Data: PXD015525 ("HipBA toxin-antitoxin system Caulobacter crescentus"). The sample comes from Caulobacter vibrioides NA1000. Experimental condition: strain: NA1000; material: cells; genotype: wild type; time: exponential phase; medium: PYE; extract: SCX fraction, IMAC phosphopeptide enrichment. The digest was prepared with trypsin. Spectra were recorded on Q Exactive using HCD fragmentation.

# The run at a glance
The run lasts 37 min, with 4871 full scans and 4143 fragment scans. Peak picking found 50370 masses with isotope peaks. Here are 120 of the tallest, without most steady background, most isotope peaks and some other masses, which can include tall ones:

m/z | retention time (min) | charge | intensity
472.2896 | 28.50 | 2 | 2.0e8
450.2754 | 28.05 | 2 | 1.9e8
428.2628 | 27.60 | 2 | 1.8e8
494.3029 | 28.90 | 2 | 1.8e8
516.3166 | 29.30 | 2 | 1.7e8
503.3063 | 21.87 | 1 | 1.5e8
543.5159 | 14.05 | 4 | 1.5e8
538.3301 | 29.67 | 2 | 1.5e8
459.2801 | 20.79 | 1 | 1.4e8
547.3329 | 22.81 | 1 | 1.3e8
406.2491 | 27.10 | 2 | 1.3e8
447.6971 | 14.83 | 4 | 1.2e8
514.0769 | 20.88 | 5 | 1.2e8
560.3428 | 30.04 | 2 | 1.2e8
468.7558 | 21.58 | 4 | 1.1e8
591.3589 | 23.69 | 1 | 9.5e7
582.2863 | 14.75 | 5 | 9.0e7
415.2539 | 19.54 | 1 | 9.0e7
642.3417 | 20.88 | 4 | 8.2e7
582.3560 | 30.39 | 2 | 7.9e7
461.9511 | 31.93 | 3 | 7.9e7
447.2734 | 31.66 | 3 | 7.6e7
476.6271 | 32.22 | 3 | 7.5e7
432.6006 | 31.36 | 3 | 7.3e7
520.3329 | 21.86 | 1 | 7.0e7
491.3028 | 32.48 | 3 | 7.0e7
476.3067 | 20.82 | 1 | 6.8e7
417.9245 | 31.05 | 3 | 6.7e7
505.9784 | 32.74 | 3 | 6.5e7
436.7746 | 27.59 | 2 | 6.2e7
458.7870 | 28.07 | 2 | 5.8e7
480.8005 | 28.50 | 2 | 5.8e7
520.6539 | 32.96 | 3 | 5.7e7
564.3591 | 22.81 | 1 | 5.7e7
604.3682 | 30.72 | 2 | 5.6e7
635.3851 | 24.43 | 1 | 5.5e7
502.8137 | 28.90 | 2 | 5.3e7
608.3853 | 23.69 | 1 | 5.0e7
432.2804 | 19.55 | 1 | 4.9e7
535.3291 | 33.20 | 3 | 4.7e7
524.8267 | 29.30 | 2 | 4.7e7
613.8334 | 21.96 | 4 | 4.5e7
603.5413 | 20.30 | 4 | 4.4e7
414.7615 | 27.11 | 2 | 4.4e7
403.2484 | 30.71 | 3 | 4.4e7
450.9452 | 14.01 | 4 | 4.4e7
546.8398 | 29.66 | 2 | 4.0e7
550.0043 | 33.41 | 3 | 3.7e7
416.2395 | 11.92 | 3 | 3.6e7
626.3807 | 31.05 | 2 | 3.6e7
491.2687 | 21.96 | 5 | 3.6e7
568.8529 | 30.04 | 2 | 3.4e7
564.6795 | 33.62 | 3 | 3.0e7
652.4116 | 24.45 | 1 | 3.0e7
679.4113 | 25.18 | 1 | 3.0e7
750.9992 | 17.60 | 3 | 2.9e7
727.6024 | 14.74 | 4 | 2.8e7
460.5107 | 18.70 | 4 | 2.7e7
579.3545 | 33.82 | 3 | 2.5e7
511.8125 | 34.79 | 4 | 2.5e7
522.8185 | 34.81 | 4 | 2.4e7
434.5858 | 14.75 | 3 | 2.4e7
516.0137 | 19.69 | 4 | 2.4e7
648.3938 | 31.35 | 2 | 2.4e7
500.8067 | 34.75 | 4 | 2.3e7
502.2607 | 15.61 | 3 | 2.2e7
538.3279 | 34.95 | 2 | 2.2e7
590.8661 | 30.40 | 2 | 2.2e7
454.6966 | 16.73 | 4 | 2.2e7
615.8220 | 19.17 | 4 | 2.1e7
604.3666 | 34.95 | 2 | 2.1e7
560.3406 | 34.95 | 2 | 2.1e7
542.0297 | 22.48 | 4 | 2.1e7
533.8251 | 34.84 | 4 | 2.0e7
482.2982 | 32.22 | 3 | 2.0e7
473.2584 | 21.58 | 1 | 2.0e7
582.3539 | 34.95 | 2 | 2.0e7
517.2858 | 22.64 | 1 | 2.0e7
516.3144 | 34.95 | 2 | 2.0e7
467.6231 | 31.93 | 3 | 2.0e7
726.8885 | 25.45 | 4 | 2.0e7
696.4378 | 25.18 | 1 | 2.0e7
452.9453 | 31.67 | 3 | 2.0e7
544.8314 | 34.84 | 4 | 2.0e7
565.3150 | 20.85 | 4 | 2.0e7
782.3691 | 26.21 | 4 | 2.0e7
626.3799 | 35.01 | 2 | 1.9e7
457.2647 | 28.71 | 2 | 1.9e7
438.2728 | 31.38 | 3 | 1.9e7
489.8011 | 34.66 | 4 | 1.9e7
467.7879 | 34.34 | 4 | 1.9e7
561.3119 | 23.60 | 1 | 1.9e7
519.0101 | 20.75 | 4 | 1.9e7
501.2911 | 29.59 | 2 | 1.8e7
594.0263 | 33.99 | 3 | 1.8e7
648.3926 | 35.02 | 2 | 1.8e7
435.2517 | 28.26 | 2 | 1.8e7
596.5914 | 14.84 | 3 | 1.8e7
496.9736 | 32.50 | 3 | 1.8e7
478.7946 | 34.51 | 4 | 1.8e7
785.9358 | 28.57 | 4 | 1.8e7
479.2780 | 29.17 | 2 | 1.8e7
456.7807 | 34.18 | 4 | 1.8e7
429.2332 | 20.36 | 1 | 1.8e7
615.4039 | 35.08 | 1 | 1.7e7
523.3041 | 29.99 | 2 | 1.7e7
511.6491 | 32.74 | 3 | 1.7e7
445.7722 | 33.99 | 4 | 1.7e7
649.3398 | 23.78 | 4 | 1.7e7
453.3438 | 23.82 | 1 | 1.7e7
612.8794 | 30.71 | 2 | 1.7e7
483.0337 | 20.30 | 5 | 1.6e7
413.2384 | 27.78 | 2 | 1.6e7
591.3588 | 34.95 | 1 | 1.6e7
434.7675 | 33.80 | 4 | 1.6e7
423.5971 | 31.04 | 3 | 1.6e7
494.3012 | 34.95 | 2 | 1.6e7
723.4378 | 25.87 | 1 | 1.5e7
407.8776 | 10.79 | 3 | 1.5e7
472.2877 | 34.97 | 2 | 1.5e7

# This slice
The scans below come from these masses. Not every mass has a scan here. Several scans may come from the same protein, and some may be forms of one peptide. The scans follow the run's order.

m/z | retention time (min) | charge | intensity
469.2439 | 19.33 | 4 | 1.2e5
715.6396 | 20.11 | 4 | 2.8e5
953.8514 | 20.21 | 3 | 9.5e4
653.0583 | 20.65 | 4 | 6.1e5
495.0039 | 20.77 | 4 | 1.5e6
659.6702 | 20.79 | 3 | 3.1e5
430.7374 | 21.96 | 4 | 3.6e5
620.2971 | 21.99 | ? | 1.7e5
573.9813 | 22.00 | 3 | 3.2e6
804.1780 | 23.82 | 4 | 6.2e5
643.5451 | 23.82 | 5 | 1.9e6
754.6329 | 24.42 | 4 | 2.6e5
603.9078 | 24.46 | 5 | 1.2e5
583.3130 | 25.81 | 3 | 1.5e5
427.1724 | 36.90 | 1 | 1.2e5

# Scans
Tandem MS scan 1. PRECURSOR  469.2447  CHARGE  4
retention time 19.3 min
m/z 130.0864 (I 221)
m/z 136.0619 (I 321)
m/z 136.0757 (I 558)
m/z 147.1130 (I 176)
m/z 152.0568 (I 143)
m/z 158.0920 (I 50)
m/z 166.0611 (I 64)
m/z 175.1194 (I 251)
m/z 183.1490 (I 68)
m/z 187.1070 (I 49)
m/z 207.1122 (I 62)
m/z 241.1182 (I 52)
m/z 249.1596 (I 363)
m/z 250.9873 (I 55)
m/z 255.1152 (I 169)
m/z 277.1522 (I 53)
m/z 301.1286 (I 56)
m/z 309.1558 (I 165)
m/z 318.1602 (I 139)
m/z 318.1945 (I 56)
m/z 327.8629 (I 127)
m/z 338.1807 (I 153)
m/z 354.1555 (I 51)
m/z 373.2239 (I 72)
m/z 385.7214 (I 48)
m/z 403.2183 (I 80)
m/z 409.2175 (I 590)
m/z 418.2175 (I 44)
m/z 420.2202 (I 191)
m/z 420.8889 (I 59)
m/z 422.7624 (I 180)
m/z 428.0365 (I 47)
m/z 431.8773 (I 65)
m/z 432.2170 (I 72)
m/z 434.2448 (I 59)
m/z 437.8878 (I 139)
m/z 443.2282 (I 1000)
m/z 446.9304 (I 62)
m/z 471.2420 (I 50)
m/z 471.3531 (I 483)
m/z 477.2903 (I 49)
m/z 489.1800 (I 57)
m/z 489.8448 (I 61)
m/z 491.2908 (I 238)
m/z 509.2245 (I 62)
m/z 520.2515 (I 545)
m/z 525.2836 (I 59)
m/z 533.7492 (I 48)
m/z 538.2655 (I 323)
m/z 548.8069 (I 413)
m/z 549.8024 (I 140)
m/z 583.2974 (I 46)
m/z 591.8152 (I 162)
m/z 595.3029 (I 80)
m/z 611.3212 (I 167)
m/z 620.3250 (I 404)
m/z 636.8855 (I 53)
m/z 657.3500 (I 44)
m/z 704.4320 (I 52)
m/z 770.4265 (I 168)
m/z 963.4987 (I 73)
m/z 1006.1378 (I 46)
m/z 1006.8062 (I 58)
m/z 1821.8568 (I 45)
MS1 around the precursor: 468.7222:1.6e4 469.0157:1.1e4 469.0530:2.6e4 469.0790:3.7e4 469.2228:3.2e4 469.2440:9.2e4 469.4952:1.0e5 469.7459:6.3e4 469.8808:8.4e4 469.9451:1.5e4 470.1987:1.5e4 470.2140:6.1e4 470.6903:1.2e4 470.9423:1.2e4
Ions assigned: 175.1194 [y1 +R] | 338.1807 [y2 +Y] | 409.2175 [y3 +A] | 538.2655 [y4 +E] | 318.1602 [y5 2+ +P] | 277.1522 [b2 +YI] | 657.3500 [b5 +SHR] | 770.4265 [b6 +L] | 385.7214 [b6 2+] | 434.2448 [b7 2+ +P] | 591.8152 [b10 2+ +LSD] | 620.3250 [b11 2+ +G] | 158.0920 [y1-NH3] | 520.2515 [y4-H2O] | 309.1558 [y5-H2O 2+] | 583.2974 [b10-NH3 2+] | 611.3212 [b11-H2O 2+] | 249.1596 [a2] | 136.0757 [Imm-Y]
ID: YISHRLPLSDGPEAYR (99%)
From: Sorbitol dehydrogenase (CCNA_02929, A0A0H3CDG6)

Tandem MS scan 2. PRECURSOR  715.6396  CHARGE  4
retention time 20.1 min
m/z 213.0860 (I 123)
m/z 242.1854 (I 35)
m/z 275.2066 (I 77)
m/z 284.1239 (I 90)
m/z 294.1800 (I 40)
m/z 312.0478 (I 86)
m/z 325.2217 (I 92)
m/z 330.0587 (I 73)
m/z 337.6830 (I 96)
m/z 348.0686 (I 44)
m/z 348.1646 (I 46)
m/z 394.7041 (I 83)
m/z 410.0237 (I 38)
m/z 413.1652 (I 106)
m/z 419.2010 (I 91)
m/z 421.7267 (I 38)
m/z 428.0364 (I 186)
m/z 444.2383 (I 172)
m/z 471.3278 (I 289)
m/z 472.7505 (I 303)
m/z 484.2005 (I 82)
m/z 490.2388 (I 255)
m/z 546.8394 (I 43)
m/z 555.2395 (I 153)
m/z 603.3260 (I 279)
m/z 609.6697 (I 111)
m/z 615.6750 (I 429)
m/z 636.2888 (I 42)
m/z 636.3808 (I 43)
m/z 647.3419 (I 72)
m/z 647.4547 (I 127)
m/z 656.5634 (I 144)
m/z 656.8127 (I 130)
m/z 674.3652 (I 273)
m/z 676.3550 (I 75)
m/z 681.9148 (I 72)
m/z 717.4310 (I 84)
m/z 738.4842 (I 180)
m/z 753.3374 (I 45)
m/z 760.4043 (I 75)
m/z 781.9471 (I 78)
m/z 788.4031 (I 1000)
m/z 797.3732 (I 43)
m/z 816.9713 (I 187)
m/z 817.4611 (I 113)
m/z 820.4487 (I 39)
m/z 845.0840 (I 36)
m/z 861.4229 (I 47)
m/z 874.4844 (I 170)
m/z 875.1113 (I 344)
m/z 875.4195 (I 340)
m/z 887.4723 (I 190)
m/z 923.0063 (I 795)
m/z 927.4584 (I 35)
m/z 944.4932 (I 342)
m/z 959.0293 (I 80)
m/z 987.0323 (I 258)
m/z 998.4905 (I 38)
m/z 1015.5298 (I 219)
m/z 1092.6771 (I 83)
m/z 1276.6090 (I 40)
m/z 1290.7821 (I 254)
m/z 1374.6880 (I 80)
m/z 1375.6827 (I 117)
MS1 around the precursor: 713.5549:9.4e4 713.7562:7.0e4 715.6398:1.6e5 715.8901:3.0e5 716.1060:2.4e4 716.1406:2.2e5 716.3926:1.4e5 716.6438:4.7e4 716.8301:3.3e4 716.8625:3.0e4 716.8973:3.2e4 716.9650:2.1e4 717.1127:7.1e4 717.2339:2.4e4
Ions assigned: 275.2066 [y2 +KK] | 471.3278 [y4 +PV] | 738.4842 [y7 +PAV] | 1092.6771 [y10 +PKE] | 546.8394 [y10 2+] | 1290.7821 [y12 +PT] | 816.9713 [y16 2+] | 874.4844 [y17 2+ +D] | 923.0063 [y18 2+ +P] | 615.6750 [y18 3+] | 987.0323 [y20 2+ +GA] | 348.1646 [b3 +[Gln->pyro-Glu]-QVH] | 419.2010 [b4 +A] | 490.2388 [b5 +A] | 603.3260 [b6 +L] | 674.3652 [b7 +A] | 337.6830 [b7 2+] | 788.4031 [b8 +N] | 394.7041 [b8 2+] | 887.4723 [b9 +V] | 444.2383 [b9 2+] | 944.4932 [b10 +G] | 472.7505 [b10 2+] | 1015.5298 [b11 +A] | 927.4584 [b10-NH3] | 998.4905 [b11-NH3] | 875.4195 [b19-H2O 2+] | 760.4043 [a8] | 213.0860 [internal PD] | 284.1239 [internal APD] | 325.2217 [internal PVK] | 413.1652 [internal PDAE] | 484.2005 [internal PDAEA] | 555.2395 [internal PDAEAA]
ID: [Gln->pyro-Glu]-QVHAALANVGAPDAEAAPTPKEPAVPVKK (99%)
From: ROS/MUCR transcriptional regulator MucR2 (mucR2, A0A0H3C684)

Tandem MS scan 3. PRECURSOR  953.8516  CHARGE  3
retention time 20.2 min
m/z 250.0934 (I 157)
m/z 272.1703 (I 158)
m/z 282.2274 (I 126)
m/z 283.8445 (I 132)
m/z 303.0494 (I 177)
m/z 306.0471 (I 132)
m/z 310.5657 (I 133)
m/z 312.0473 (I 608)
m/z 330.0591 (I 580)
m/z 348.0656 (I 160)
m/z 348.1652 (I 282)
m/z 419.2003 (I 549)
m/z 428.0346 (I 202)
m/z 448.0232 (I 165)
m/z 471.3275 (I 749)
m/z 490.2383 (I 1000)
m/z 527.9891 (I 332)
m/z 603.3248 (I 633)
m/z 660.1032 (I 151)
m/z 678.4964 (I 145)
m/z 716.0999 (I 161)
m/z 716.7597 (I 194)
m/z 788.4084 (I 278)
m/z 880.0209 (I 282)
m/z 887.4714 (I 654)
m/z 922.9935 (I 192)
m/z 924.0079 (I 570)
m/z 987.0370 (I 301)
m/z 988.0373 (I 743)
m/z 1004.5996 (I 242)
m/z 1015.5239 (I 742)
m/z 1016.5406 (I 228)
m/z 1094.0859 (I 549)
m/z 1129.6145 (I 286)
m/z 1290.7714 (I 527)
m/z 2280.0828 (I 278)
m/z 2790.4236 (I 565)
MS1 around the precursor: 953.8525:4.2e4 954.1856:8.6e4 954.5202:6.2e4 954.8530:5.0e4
The same neutral mass as scan 2, at another charge and at about the same time. The peaks in common include scan 2's b6, b8, b9, b11, y4, y12, y18 2+ and y20 2+.
Ions assigned: 471.3275 [y4] | 1290.7714 [y12] | 922.9935 [y18 2+] | 987.0370 [y20 2+ +GA] | 348.1652 [b3 +[Gln->pyro-Glu]-QVH] | 419.2003 [b4 +A] | 490.2383 [b5 +A] | 603.3248 [b6 +L] | 788.4084 [b8 +AN] | 887.4714 [b9 +V] | 1015.5239 [b11 +GA]
ID: [Gln->pyro-Glu]-QVHAALANVGAPDAEAAPTPKEPAVPVKK (90%)
From: ROS/MUCR transcriptional regulator MucR2 (mucR2, A0A0H3C684)

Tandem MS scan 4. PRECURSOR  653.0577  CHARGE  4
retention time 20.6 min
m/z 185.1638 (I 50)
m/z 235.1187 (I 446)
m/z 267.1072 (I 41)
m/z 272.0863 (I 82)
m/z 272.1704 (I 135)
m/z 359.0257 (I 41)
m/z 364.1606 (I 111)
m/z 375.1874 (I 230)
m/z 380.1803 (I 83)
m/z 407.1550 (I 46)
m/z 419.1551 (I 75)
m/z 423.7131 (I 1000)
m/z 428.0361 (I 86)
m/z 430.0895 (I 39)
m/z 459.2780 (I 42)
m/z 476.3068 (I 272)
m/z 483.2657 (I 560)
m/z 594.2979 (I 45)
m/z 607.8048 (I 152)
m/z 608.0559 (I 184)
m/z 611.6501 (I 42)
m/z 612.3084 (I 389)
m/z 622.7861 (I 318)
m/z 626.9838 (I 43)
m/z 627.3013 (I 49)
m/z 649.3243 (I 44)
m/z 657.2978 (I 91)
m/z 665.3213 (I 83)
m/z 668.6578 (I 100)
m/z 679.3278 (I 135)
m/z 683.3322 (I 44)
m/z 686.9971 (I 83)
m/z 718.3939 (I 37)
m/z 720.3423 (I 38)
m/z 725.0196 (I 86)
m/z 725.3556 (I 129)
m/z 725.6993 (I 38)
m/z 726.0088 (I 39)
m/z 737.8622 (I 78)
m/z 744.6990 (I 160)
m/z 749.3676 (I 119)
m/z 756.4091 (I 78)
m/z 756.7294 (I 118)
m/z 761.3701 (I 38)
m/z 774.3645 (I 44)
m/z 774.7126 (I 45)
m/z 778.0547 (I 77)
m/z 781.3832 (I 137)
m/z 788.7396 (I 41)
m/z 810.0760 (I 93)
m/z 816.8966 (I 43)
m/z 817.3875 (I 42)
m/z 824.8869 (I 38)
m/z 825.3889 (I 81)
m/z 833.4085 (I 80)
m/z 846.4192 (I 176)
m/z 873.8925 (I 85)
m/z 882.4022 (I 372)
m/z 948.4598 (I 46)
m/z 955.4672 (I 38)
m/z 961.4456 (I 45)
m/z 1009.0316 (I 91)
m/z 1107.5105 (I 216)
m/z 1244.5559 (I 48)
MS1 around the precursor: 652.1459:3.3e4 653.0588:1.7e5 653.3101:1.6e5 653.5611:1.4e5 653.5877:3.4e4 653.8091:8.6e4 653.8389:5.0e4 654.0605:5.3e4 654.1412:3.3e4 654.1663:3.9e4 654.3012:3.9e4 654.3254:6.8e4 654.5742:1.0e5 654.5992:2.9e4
Ions assigned: 272.1704 [y2 +PR] | 483.2657 [y4 +PN] | 612.3084 [y5 +E] | 749.3676 [y6 +H] | 375.1874 [y6 2+] | 846.4192 [y7 +P] | 423.7131 [y7 2+] | 961.4456 [y8 +D] | 683.3322 [y11 2+ +IYQ] | 725.0196 [y18 3+] | 1107.5105 [b10] | 1244.5559 [b11 +H] | 622.7861 [b11 2+] | 679.3278 [b12 2+ +I] | 824.8869 [b14 2+ +YQ] | 882.4022 [b15 2+ +D] | 594.2979 [y5-H2O] | 272.0863 [b3-H2O] | 419.1551 [b4-H2O] | 873.8925 [b15-NH3 2+] | 235.1187 [internal PH] | 267.1072 [internal EH] | 364.1606 [internal PHE] | 407.1550 [internal YQD] | 725.3556 [y18 3+ iso1]
ID: [Formyl]-SSSFNTGRIEHIYQDPHEPNPR (85%); or none of these (15%)
From: GDP-mannose 4,6-dehydratase (gmd, A0A0H3C5Y5)

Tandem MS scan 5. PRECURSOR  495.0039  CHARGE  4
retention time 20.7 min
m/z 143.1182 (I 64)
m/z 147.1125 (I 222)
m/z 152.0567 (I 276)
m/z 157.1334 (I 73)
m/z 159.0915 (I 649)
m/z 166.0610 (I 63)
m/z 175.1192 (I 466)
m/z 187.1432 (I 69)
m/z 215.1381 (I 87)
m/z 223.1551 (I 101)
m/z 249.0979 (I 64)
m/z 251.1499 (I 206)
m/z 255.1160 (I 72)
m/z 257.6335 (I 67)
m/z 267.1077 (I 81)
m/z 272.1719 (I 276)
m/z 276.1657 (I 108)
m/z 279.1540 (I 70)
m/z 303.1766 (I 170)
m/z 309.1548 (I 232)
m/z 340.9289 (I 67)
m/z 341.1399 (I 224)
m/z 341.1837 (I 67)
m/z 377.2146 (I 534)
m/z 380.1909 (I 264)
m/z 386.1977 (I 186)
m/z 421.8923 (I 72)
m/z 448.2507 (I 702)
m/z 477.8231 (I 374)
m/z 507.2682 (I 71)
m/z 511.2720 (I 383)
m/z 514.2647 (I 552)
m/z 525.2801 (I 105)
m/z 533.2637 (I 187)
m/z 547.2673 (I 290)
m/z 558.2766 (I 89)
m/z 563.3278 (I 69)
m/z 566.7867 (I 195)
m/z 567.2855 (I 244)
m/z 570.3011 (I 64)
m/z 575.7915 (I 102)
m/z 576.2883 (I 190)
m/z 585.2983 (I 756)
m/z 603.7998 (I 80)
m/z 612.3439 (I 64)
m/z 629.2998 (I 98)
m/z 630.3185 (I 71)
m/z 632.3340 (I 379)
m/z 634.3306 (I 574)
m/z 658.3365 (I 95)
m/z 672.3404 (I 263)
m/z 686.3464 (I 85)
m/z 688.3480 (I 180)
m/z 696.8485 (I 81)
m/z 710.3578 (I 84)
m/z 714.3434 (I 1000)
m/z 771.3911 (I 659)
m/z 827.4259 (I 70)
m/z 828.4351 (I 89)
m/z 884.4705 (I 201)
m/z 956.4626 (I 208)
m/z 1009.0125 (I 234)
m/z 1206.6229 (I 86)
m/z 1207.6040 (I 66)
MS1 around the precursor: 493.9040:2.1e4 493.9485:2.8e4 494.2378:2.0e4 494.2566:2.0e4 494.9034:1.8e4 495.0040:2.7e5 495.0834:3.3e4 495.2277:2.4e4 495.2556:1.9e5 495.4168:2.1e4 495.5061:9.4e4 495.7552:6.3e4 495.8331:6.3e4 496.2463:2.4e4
Ions assigned: 175.1192 [y1 +R] | 276.1657 [y2 +T] | 377.2146 [y3 +T] | 448.2507 [y4 +A] | 634.3306 [y5 +W] | 771.3911 [y6 +H] | 386.1977 [y6 2+] | 884.4705 [y7 +I] | 511.2720 [y8 2+ +H] | 341.1837 [y8 3+] | 575.7915 [y9 2+ +E] | 632.3340 [y10 2+ +L] | 421.8923 [y10 3+] | 696.8485 [y11 2+ +E] | 514.2647 [b4] | 257.6335 [b4 2+] | 585.2983 [b5 +A] | 714.3434 [b6 +E] | 827.4259 [b7 +L] | 956.4626 [b8 +E] | 547.2673 [b9 2+ +H] | 1206.6229 [b10 +I] | 672.3404 [b11 2+ +H] | 309.1548 [y5-NH3 2+] | 566.7867 [y9-H2O 2+] | 688.3480 [y11-NH3 2+] | 567.2855 [b5-H2O] | 686.3464 [a6] | 223.1551 [internal HI-CO] | 249.0979 [internal EH-H2O] | 251.1499 [internal HI] | 267.1077 [internal EH] | 380.1909 [internal LEH] | 159.0915 [Imm-W]
ID: LREDAELEHIHWATTR (99%)
From: 5-dehydro-2-deoxygluconokinase IolC (iolC, A0A0H3C6B4)

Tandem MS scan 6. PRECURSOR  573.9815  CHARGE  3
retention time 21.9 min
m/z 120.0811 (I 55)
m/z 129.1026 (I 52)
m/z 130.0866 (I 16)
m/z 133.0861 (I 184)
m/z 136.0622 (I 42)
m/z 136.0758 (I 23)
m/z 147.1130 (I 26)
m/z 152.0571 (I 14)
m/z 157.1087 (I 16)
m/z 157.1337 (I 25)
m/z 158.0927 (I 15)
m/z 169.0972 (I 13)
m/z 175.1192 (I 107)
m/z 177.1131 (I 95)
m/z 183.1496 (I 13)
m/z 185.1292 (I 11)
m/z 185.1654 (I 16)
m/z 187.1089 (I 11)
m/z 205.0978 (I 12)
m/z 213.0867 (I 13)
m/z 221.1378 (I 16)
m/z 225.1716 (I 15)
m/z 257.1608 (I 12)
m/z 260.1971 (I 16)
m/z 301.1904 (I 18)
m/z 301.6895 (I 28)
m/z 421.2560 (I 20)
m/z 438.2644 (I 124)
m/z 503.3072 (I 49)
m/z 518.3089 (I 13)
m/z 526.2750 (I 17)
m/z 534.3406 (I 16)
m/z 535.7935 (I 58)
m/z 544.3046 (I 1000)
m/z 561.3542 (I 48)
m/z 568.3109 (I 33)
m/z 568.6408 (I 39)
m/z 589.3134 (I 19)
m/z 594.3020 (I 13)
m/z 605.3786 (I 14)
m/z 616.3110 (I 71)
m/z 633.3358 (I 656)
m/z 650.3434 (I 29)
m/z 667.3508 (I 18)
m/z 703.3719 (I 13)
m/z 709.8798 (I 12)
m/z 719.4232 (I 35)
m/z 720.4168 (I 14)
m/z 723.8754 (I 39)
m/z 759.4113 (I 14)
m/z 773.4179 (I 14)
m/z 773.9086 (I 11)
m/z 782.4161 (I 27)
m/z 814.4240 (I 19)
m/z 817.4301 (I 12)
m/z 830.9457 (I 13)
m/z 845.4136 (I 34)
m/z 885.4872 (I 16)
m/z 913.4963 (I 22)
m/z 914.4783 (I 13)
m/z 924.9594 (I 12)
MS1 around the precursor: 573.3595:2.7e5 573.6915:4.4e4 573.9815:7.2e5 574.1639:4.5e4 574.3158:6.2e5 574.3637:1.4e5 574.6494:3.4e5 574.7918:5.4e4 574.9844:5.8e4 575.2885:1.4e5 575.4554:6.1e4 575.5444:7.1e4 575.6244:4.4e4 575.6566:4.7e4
Ions assigned: 175.1192 [y1 +R] | 421.2560 [y3 +FV] | 534.3406 [y4 +L] | 605.3786 [y5 +A] | 719.4232 [y6 +N] | 438.2644 [y7 2+ +R] | 544.3046 [y9 2+ +PD] | 782.4161 [y13 2+] | 518.3089 [b4] | 633.3358 [b5 +D] | 845.4136 [b7 +PD] | 650.3434 [b11 2+] | 723.8754 [b12 2+ +F] | 773.4179 [b13 2+ +V] | 157.1087 [y1-H2O] | 158.0927 [y1-NH3] | 257.1608 [y2-NH3] | 535.7935 [y9-NH3 2+] | 773.9086 [y13-NH3 2+] | 616.3110 [b5-NH3] | 568.3109 [parent-NH3 3+] | 157.1337 [internal AL-CO] | 185.1292 [internal AL] | 213.0867 [internal DP] | 667.3508 [internal PDRNAL] | 120.0811 [Imm-F] | 568.6408 [parent-NH3 3+ iso1]
ID: RIFTDPDRNALFVR (99%)
From: Glucoamylase (CCNA_02365, A0A0H3C8W2)

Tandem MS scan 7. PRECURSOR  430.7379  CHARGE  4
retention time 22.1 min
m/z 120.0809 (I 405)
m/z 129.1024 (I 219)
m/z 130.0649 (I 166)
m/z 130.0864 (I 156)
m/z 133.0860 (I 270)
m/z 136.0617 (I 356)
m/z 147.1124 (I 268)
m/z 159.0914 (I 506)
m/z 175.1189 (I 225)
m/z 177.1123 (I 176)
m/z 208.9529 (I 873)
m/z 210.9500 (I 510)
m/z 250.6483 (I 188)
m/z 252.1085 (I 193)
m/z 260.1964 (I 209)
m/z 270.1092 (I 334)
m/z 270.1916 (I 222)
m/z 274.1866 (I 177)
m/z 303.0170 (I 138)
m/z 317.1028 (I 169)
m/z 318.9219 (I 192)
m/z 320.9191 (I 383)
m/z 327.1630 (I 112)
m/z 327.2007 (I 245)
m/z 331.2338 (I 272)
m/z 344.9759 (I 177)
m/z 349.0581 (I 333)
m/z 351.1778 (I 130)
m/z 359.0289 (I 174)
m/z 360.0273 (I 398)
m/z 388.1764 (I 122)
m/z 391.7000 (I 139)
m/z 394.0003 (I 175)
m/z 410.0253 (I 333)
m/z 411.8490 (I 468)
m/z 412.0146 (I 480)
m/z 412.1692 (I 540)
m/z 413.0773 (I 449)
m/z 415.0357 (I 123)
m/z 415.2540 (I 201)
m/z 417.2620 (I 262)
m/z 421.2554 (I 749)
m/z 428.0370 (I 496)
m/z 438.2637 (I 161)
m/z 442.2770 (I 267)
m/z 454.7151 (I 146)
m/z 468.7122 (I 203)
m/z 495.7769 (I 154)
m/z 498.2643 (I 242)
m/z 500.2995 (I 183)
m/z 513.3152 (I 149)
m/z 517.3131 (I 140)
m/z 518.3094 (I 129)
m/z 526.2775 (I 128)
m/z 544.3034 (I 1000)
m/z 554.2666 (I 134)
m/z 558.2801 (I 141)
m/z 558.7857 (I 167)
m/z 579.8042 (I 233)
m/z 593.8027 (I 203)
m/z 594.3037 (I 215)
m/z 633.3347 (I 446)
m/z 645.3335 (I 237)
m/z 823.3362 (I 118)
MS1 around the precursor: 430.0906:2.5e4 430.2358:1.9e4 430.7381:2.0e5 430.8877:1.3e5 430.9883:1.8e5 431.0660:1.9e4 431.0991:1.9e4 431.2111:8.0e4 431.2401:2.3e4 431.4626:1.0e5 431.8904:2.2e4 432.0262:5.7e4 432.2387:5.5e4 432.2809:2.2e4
The same neutral mass as scan 6, at another charge and at about the same time. Shared peaks include that scan's b4, b5, y1, y3, y7 2+ and y9 2+.
Ions assigned: 175.1189 [y1 +R] | 274.1866 [y2 +V] | 421.2554 [y3 +F] | 438.2637 [y7 2+] | 495.7769 [y8 2+ +D] | 544.3034 [y9 2+ +P] | 270.1916 [b2 +RI] | 417.2620 [b3 +F] | 518.3094 [b4 +T] | 633.3347 [b5 +D] | 558.2801 [b9 2+] | 593.8027 [b10 2+ +A] | 517.3131 [y4-NH3] | 500.2995 [b4-H2O] | 554.2666 [internal PDRNA] | 120.0809 [Imm-F] | 558.7857 [b9 2+ iso1] | 594.3037 [b10 2+ iso1]
ID: RIFTDPDRNALFVR (99%)
From: Glucoamylase (CCNA_02365, A0A0H3C8W2)

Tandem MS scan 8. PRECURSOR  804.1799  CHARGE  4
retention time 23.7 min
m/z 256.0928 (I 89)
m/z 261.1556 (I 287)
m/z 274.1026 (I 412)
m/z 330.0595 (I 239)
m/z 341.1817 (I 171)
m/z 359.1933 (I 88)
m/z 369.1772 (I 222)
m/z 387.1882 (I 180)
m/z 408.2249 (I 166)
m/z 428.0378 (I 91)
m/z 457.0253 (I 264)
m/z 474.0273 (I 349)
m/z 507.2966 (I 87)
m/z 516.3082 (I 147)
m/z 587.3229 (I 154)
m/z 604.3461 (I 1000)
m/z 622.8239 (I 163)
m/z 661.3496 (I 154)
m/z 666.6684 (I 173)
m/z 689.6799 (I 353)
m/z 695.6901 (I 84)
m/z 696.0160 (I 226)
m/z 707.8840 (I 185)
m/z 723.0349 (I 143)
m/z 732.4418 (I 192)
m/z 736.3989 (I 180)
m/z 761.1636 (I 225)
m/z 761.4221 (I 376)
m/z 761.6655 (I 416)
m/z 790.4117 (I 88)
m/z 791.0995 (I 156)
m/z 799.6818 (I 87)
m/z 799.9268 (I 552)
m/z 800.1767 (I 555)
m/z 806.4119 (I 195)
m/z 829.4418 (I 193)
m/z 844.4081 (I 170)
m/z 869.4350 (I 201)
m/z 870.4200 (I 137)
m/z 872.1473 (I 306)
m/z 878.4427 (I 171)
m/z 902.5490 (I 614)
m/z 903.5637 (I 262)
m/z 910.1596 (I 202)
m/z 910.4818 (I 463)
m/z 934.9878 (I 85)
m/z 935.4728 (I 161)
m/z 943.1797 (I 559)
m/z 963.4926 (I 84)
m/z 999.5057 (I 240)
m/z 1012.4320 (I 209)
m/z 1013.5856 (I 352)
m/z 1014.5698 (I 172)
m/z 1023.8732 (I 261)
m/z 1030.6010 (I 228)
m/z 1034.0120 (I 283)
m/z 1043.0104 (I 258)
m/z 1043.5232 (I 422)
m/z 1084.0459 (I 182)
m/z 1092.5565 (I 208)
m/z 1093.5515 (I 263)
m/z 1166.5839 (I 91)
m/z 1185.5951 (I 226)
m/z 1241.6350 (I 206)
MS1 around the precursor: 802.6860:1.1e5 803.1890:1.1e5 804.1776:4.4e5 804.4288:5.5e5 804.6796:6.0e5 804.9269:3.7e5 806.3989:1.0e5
Ions assigned: 261.1556 [y2 +NK] | 408.2249 [y3 +F] | 507.2966 [y4 +V] | 604.3461 [y5 +P] | 732.4418 [y6 +K] | 902.5490 [y8 +GL] | 1030.6010 [y9 +Q] | 910.1596 [y24 3+] | 943.1797 [y25 3+ +V] | 1014.5698 [y27 3+ +TI] | 761.1636 [y27 4+] | 274.1026 [b3 +GDT] | 387.1882 [b4 +I] | 844.4081 [b8] | 878.4427 [b16 2+] | 934.9878 [b17 2+ +I] | 999.5057 [b18 2+ +E] | 666.6684 [b18 3+] | 1043.0104 [b19 2+ +S] | 695.6901 [b19 3+] | 1092.5565 [b20 2+ +V] | 1241.6350 [b23 2+ +QGL] | 587.3229 [y5-NH3] | 1013.5856 [y9-NH3] | 256.0928 [b3-H2O] | 369.1772 [b4-H2O] | 869.4350 [b16-H2O 2+] | 1034.0120 [b19-H2O 2+] | 1084.0459 [b20-NH3 2+] | 359.1933 [a4] | 799.6818 [parent-H2O 4+] | 799.9268 [parent-NH3 4+] | 800.1767 [parent-NH3 4+ iso1]
ID: GDTIVDKDEFIRHGATIESVQGLKPVFNK (99%)
From: Acetyl-CoA acetyltransferase (CCNA_00544, A0A0H3C5Q0)

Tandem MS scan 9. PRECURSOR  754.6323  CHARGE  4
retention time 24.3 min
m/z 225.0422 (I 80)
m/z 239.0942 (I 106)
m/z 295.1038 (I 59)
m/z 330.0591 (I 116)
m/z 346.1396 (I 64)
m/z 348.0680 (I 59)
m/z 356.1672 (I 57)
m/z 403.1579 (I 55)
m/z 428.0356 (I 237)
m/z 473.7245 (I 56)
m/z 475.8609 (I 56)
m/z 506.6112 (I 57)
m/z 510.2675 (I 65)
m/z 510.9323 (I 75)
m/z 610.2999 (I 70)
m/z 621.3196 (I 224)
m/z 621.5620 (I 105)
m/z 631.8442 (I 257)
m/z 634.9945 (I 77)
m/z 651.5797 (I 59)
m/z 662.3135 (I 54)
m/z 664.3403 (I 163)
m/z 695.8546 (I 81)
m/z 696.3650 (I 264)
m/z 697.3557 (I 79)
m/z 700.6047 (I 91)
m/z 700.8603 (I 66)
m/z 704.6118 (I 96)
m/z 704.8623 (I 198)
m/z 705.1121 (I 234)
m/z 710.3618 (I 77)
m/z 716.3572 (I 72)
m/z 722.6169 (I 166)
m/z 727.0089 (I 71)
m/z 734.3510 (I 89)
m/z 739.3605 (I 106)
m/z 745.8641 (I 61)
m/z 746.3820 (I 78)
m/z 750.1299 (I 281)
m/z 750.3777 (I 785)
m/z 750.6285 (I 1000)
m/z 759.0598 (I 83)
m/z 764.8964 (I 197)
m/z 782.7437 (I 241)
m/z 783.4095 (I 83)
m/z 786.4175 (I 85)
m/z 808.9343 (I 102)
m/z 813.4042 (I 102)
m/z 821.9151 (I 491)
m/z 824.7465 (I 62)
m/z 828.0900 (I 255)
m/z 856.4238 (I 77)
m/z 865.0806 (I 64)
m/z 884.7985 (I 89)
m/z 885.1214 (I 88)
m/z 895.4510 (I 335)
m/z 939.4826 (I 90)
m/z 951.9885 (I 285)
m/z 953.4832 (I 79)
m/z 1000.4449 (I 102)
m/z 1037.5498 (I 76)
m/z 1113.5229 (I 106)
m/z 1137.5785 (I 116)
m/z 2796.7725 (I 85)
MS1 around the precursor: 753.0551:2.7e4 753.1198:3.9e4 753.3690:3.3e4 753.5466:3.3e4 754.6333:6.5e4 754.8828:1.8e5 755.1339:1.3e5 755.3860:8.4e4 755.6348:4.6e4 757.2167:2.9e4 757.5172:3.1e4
Ions assigned: 631.8442 [y11 2+] | 696.3650 [y12 2+ +E] | 764.8964 [y13 2+ +H] | 510.2675 [y13 3+] | 821.9151 [y14 2+ +N] | 895.4510 [y15 2+ +F] | 951.9885 [y16 2+ +L] | 634.9945 [y16 3+] | 1137.5785 [y20 2+] | 828.0900 [y22 3+ +HA] | 884.7985 [y24 3+ +GI] | 704.6118 [y25 4+ +Y] | 1000.4449 [b10] | 1113.5229 [b11 +I] | 813.4042 [y14-NH3 2+] | 346.1396 [b3-H2O] | 403.1579 [b4-H2O] | 750.1299 [parent-H2O 4+] | 750.3777 [parent-NH3 4+] | 704.8623 [y25 4+ iso1] | 705.1121 [y25 4+ iso2] | 750.6285 [parent-NH3 4+ iso1]
ID: EAYGIHASNGILFNHESPLRGETFVTR (90%)
From: GDP-mannose 4,6-dehydratase (gmd, A0A0H3C5Y5)

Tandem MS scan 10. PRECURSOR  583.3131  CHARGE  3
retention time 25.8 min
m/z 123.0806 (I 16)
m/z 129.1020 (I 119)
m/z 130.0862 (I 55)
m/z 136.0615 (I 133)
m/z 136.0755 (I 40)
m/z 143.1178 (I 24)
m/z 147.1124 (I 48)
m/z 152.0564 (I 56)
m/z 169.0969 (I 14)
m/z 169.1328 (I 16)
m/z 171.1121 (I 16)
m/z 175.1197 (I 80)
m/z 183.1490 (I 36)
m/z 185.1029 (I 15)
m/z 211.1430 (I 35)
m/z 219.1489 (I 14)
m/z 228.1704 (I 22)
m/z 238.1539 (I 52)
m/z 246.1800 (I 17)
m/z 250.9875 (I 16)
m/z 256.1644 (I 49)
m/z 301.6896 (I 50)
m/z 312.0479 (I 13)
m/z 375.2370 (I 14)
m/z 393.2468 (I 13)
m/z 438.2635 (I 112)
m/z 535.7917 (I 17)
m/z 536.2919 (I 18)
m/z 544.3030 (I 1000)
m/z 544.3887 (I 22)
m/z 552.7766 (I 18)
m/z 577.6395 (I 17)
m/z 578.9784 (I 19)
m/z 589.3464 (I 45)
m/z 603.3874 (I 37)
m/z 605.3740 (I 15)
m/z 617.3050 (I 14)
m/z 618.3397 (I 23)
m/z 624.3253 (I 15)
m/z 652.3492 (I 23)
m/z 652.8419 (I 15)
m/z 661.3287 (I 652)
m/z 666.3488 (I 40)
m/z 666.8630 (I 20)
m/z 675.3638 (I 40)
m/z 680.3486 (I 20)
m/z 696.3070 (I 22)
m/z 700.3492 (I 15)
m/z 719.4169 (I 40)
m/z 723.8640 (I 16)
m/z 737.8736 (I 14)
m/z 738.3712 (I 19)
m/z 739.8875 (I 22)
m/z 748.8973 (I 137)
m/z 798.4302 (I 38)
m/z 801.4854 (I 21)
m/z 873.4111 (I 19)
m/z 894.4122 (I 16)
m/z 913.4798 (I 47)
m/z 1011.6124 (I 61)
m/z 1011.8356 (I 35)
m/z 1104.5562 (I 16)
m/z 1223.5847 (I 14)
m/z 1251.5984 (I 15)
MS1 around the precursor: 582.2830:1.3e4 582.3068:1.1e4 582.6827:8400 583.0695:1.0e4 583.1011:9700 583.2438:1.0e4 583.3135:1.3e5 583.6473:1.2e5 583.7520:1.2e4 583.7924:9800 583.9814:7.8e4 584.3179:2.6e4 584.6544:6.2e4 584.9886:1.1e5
Against scan 6, this peptide measures about 27.99 Da heavier. The peaks in common include that scan's y1, y5, y6, y7 2+ and y9 2+. Moved by the same mass, divided by the ion's charge: that scan's b5 to 661.3287, b7 to 873.4111, b12 2+ to 737.8736.
Ions assigned: 175.1197 [y1 +R] | 605.3740 [y5] | 719.4169 [y6 +N] | 438.2635 [y7 2+ +R] | 544.3030 [y9 2+ +PD] | 185.1029 [b1 +[Formyl]-R] | 661.3287 [b5] | 873.4111 [b7 +PD] | 737.8736 [b12 2+] | 535.7917 [y9-NH3 2+] | 577.6395 [parent-NH3 3+] | 536.2919 [y9-NH3 2+ iso1] | 738.3712 [b12 2+ iso1]
ID: [Formyl]-RIFTDPDRNALFVR (90%)
From: Glucoamylase (CCNA_02365, A0A0H3C8W2)

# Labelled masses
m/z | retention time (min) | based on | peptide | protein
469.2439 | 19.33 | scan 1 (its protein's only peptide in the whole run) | YISHRLPLSDGPEAYR | Sorbitol dehydrogenase (A0A0H3CDG6) (rests on one peptide)
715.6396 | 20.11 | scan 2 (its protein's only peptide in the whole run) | [Gln->pyro-Glu]-QVHAALANVGAPDAEAAPTPKEPAVPVKK | mucR2 (rests on one peptide)
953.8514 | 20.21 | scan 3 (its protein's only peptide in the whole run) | [Gln->pyro-Glu]-QVHAALANVGAPDAEAAPTPKEPAVPVKK | mucR2 (rests on one peptide)
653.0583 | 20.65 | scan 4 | [Formyl]-SSSFNTGRIEHIYQDPHEPNPR | gmd
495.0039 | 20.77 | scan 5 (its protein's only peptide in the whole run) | LREDAELEHIHWATTR | iolC (rests on one peptide)
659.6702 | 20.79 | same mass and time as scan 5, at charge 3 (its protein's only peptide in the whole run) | LREDAELEHIHWATTR | iolC (rests on one peptide)
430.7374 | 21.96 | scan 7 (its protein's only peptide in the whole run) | RIFTDPDRNALFVR | Glucoamylase (A0A0H3C8W2) (rests on one peptide)
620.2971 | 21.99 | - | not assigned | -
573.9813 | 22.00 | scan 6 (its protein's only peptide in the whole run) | RIFTDPDRNALFVR | Glucoamylase (A0A0H3C8W2) (rests on one peptide)
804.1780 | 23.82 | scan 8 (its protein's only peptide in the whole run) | GDTIVDKDEFIRHGATIESVQGLKPVFNK | Acetyl-CoA acetyltransferase (A0A0H3C5Q0) (rests on one peptide)
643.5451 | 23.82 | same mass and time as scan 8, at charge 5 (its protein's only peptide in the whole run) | GDTIVDKDEFIRHGATIESVQGLKPVFNK | Acetyl-CoA acetyltransferase (A0A0H3C5Q0) (rests on one peptide)
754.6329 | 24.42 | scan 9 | EAYGIHASNGILFNHESPLRGETFVTR | gmd
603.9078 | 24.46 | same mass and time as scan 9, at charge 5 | EAYGIHASNGILFNHESPLRGETFVTR | gmd
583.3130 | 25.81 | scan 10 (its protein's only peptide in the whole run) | [Formyl]-RIFTDPDRNALFVR | Glucoamylase (A0A0H3C8W2) (rests on one peptide)
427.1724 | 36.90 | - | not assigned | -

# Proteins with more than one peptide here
- Scans 4 and 9: 2 peptides of GDP-mannose 4,6-dehydratase (gmd, A0A0H3C5Y5). These scans cover residues 41-62 and 178-204 of its 358 residues.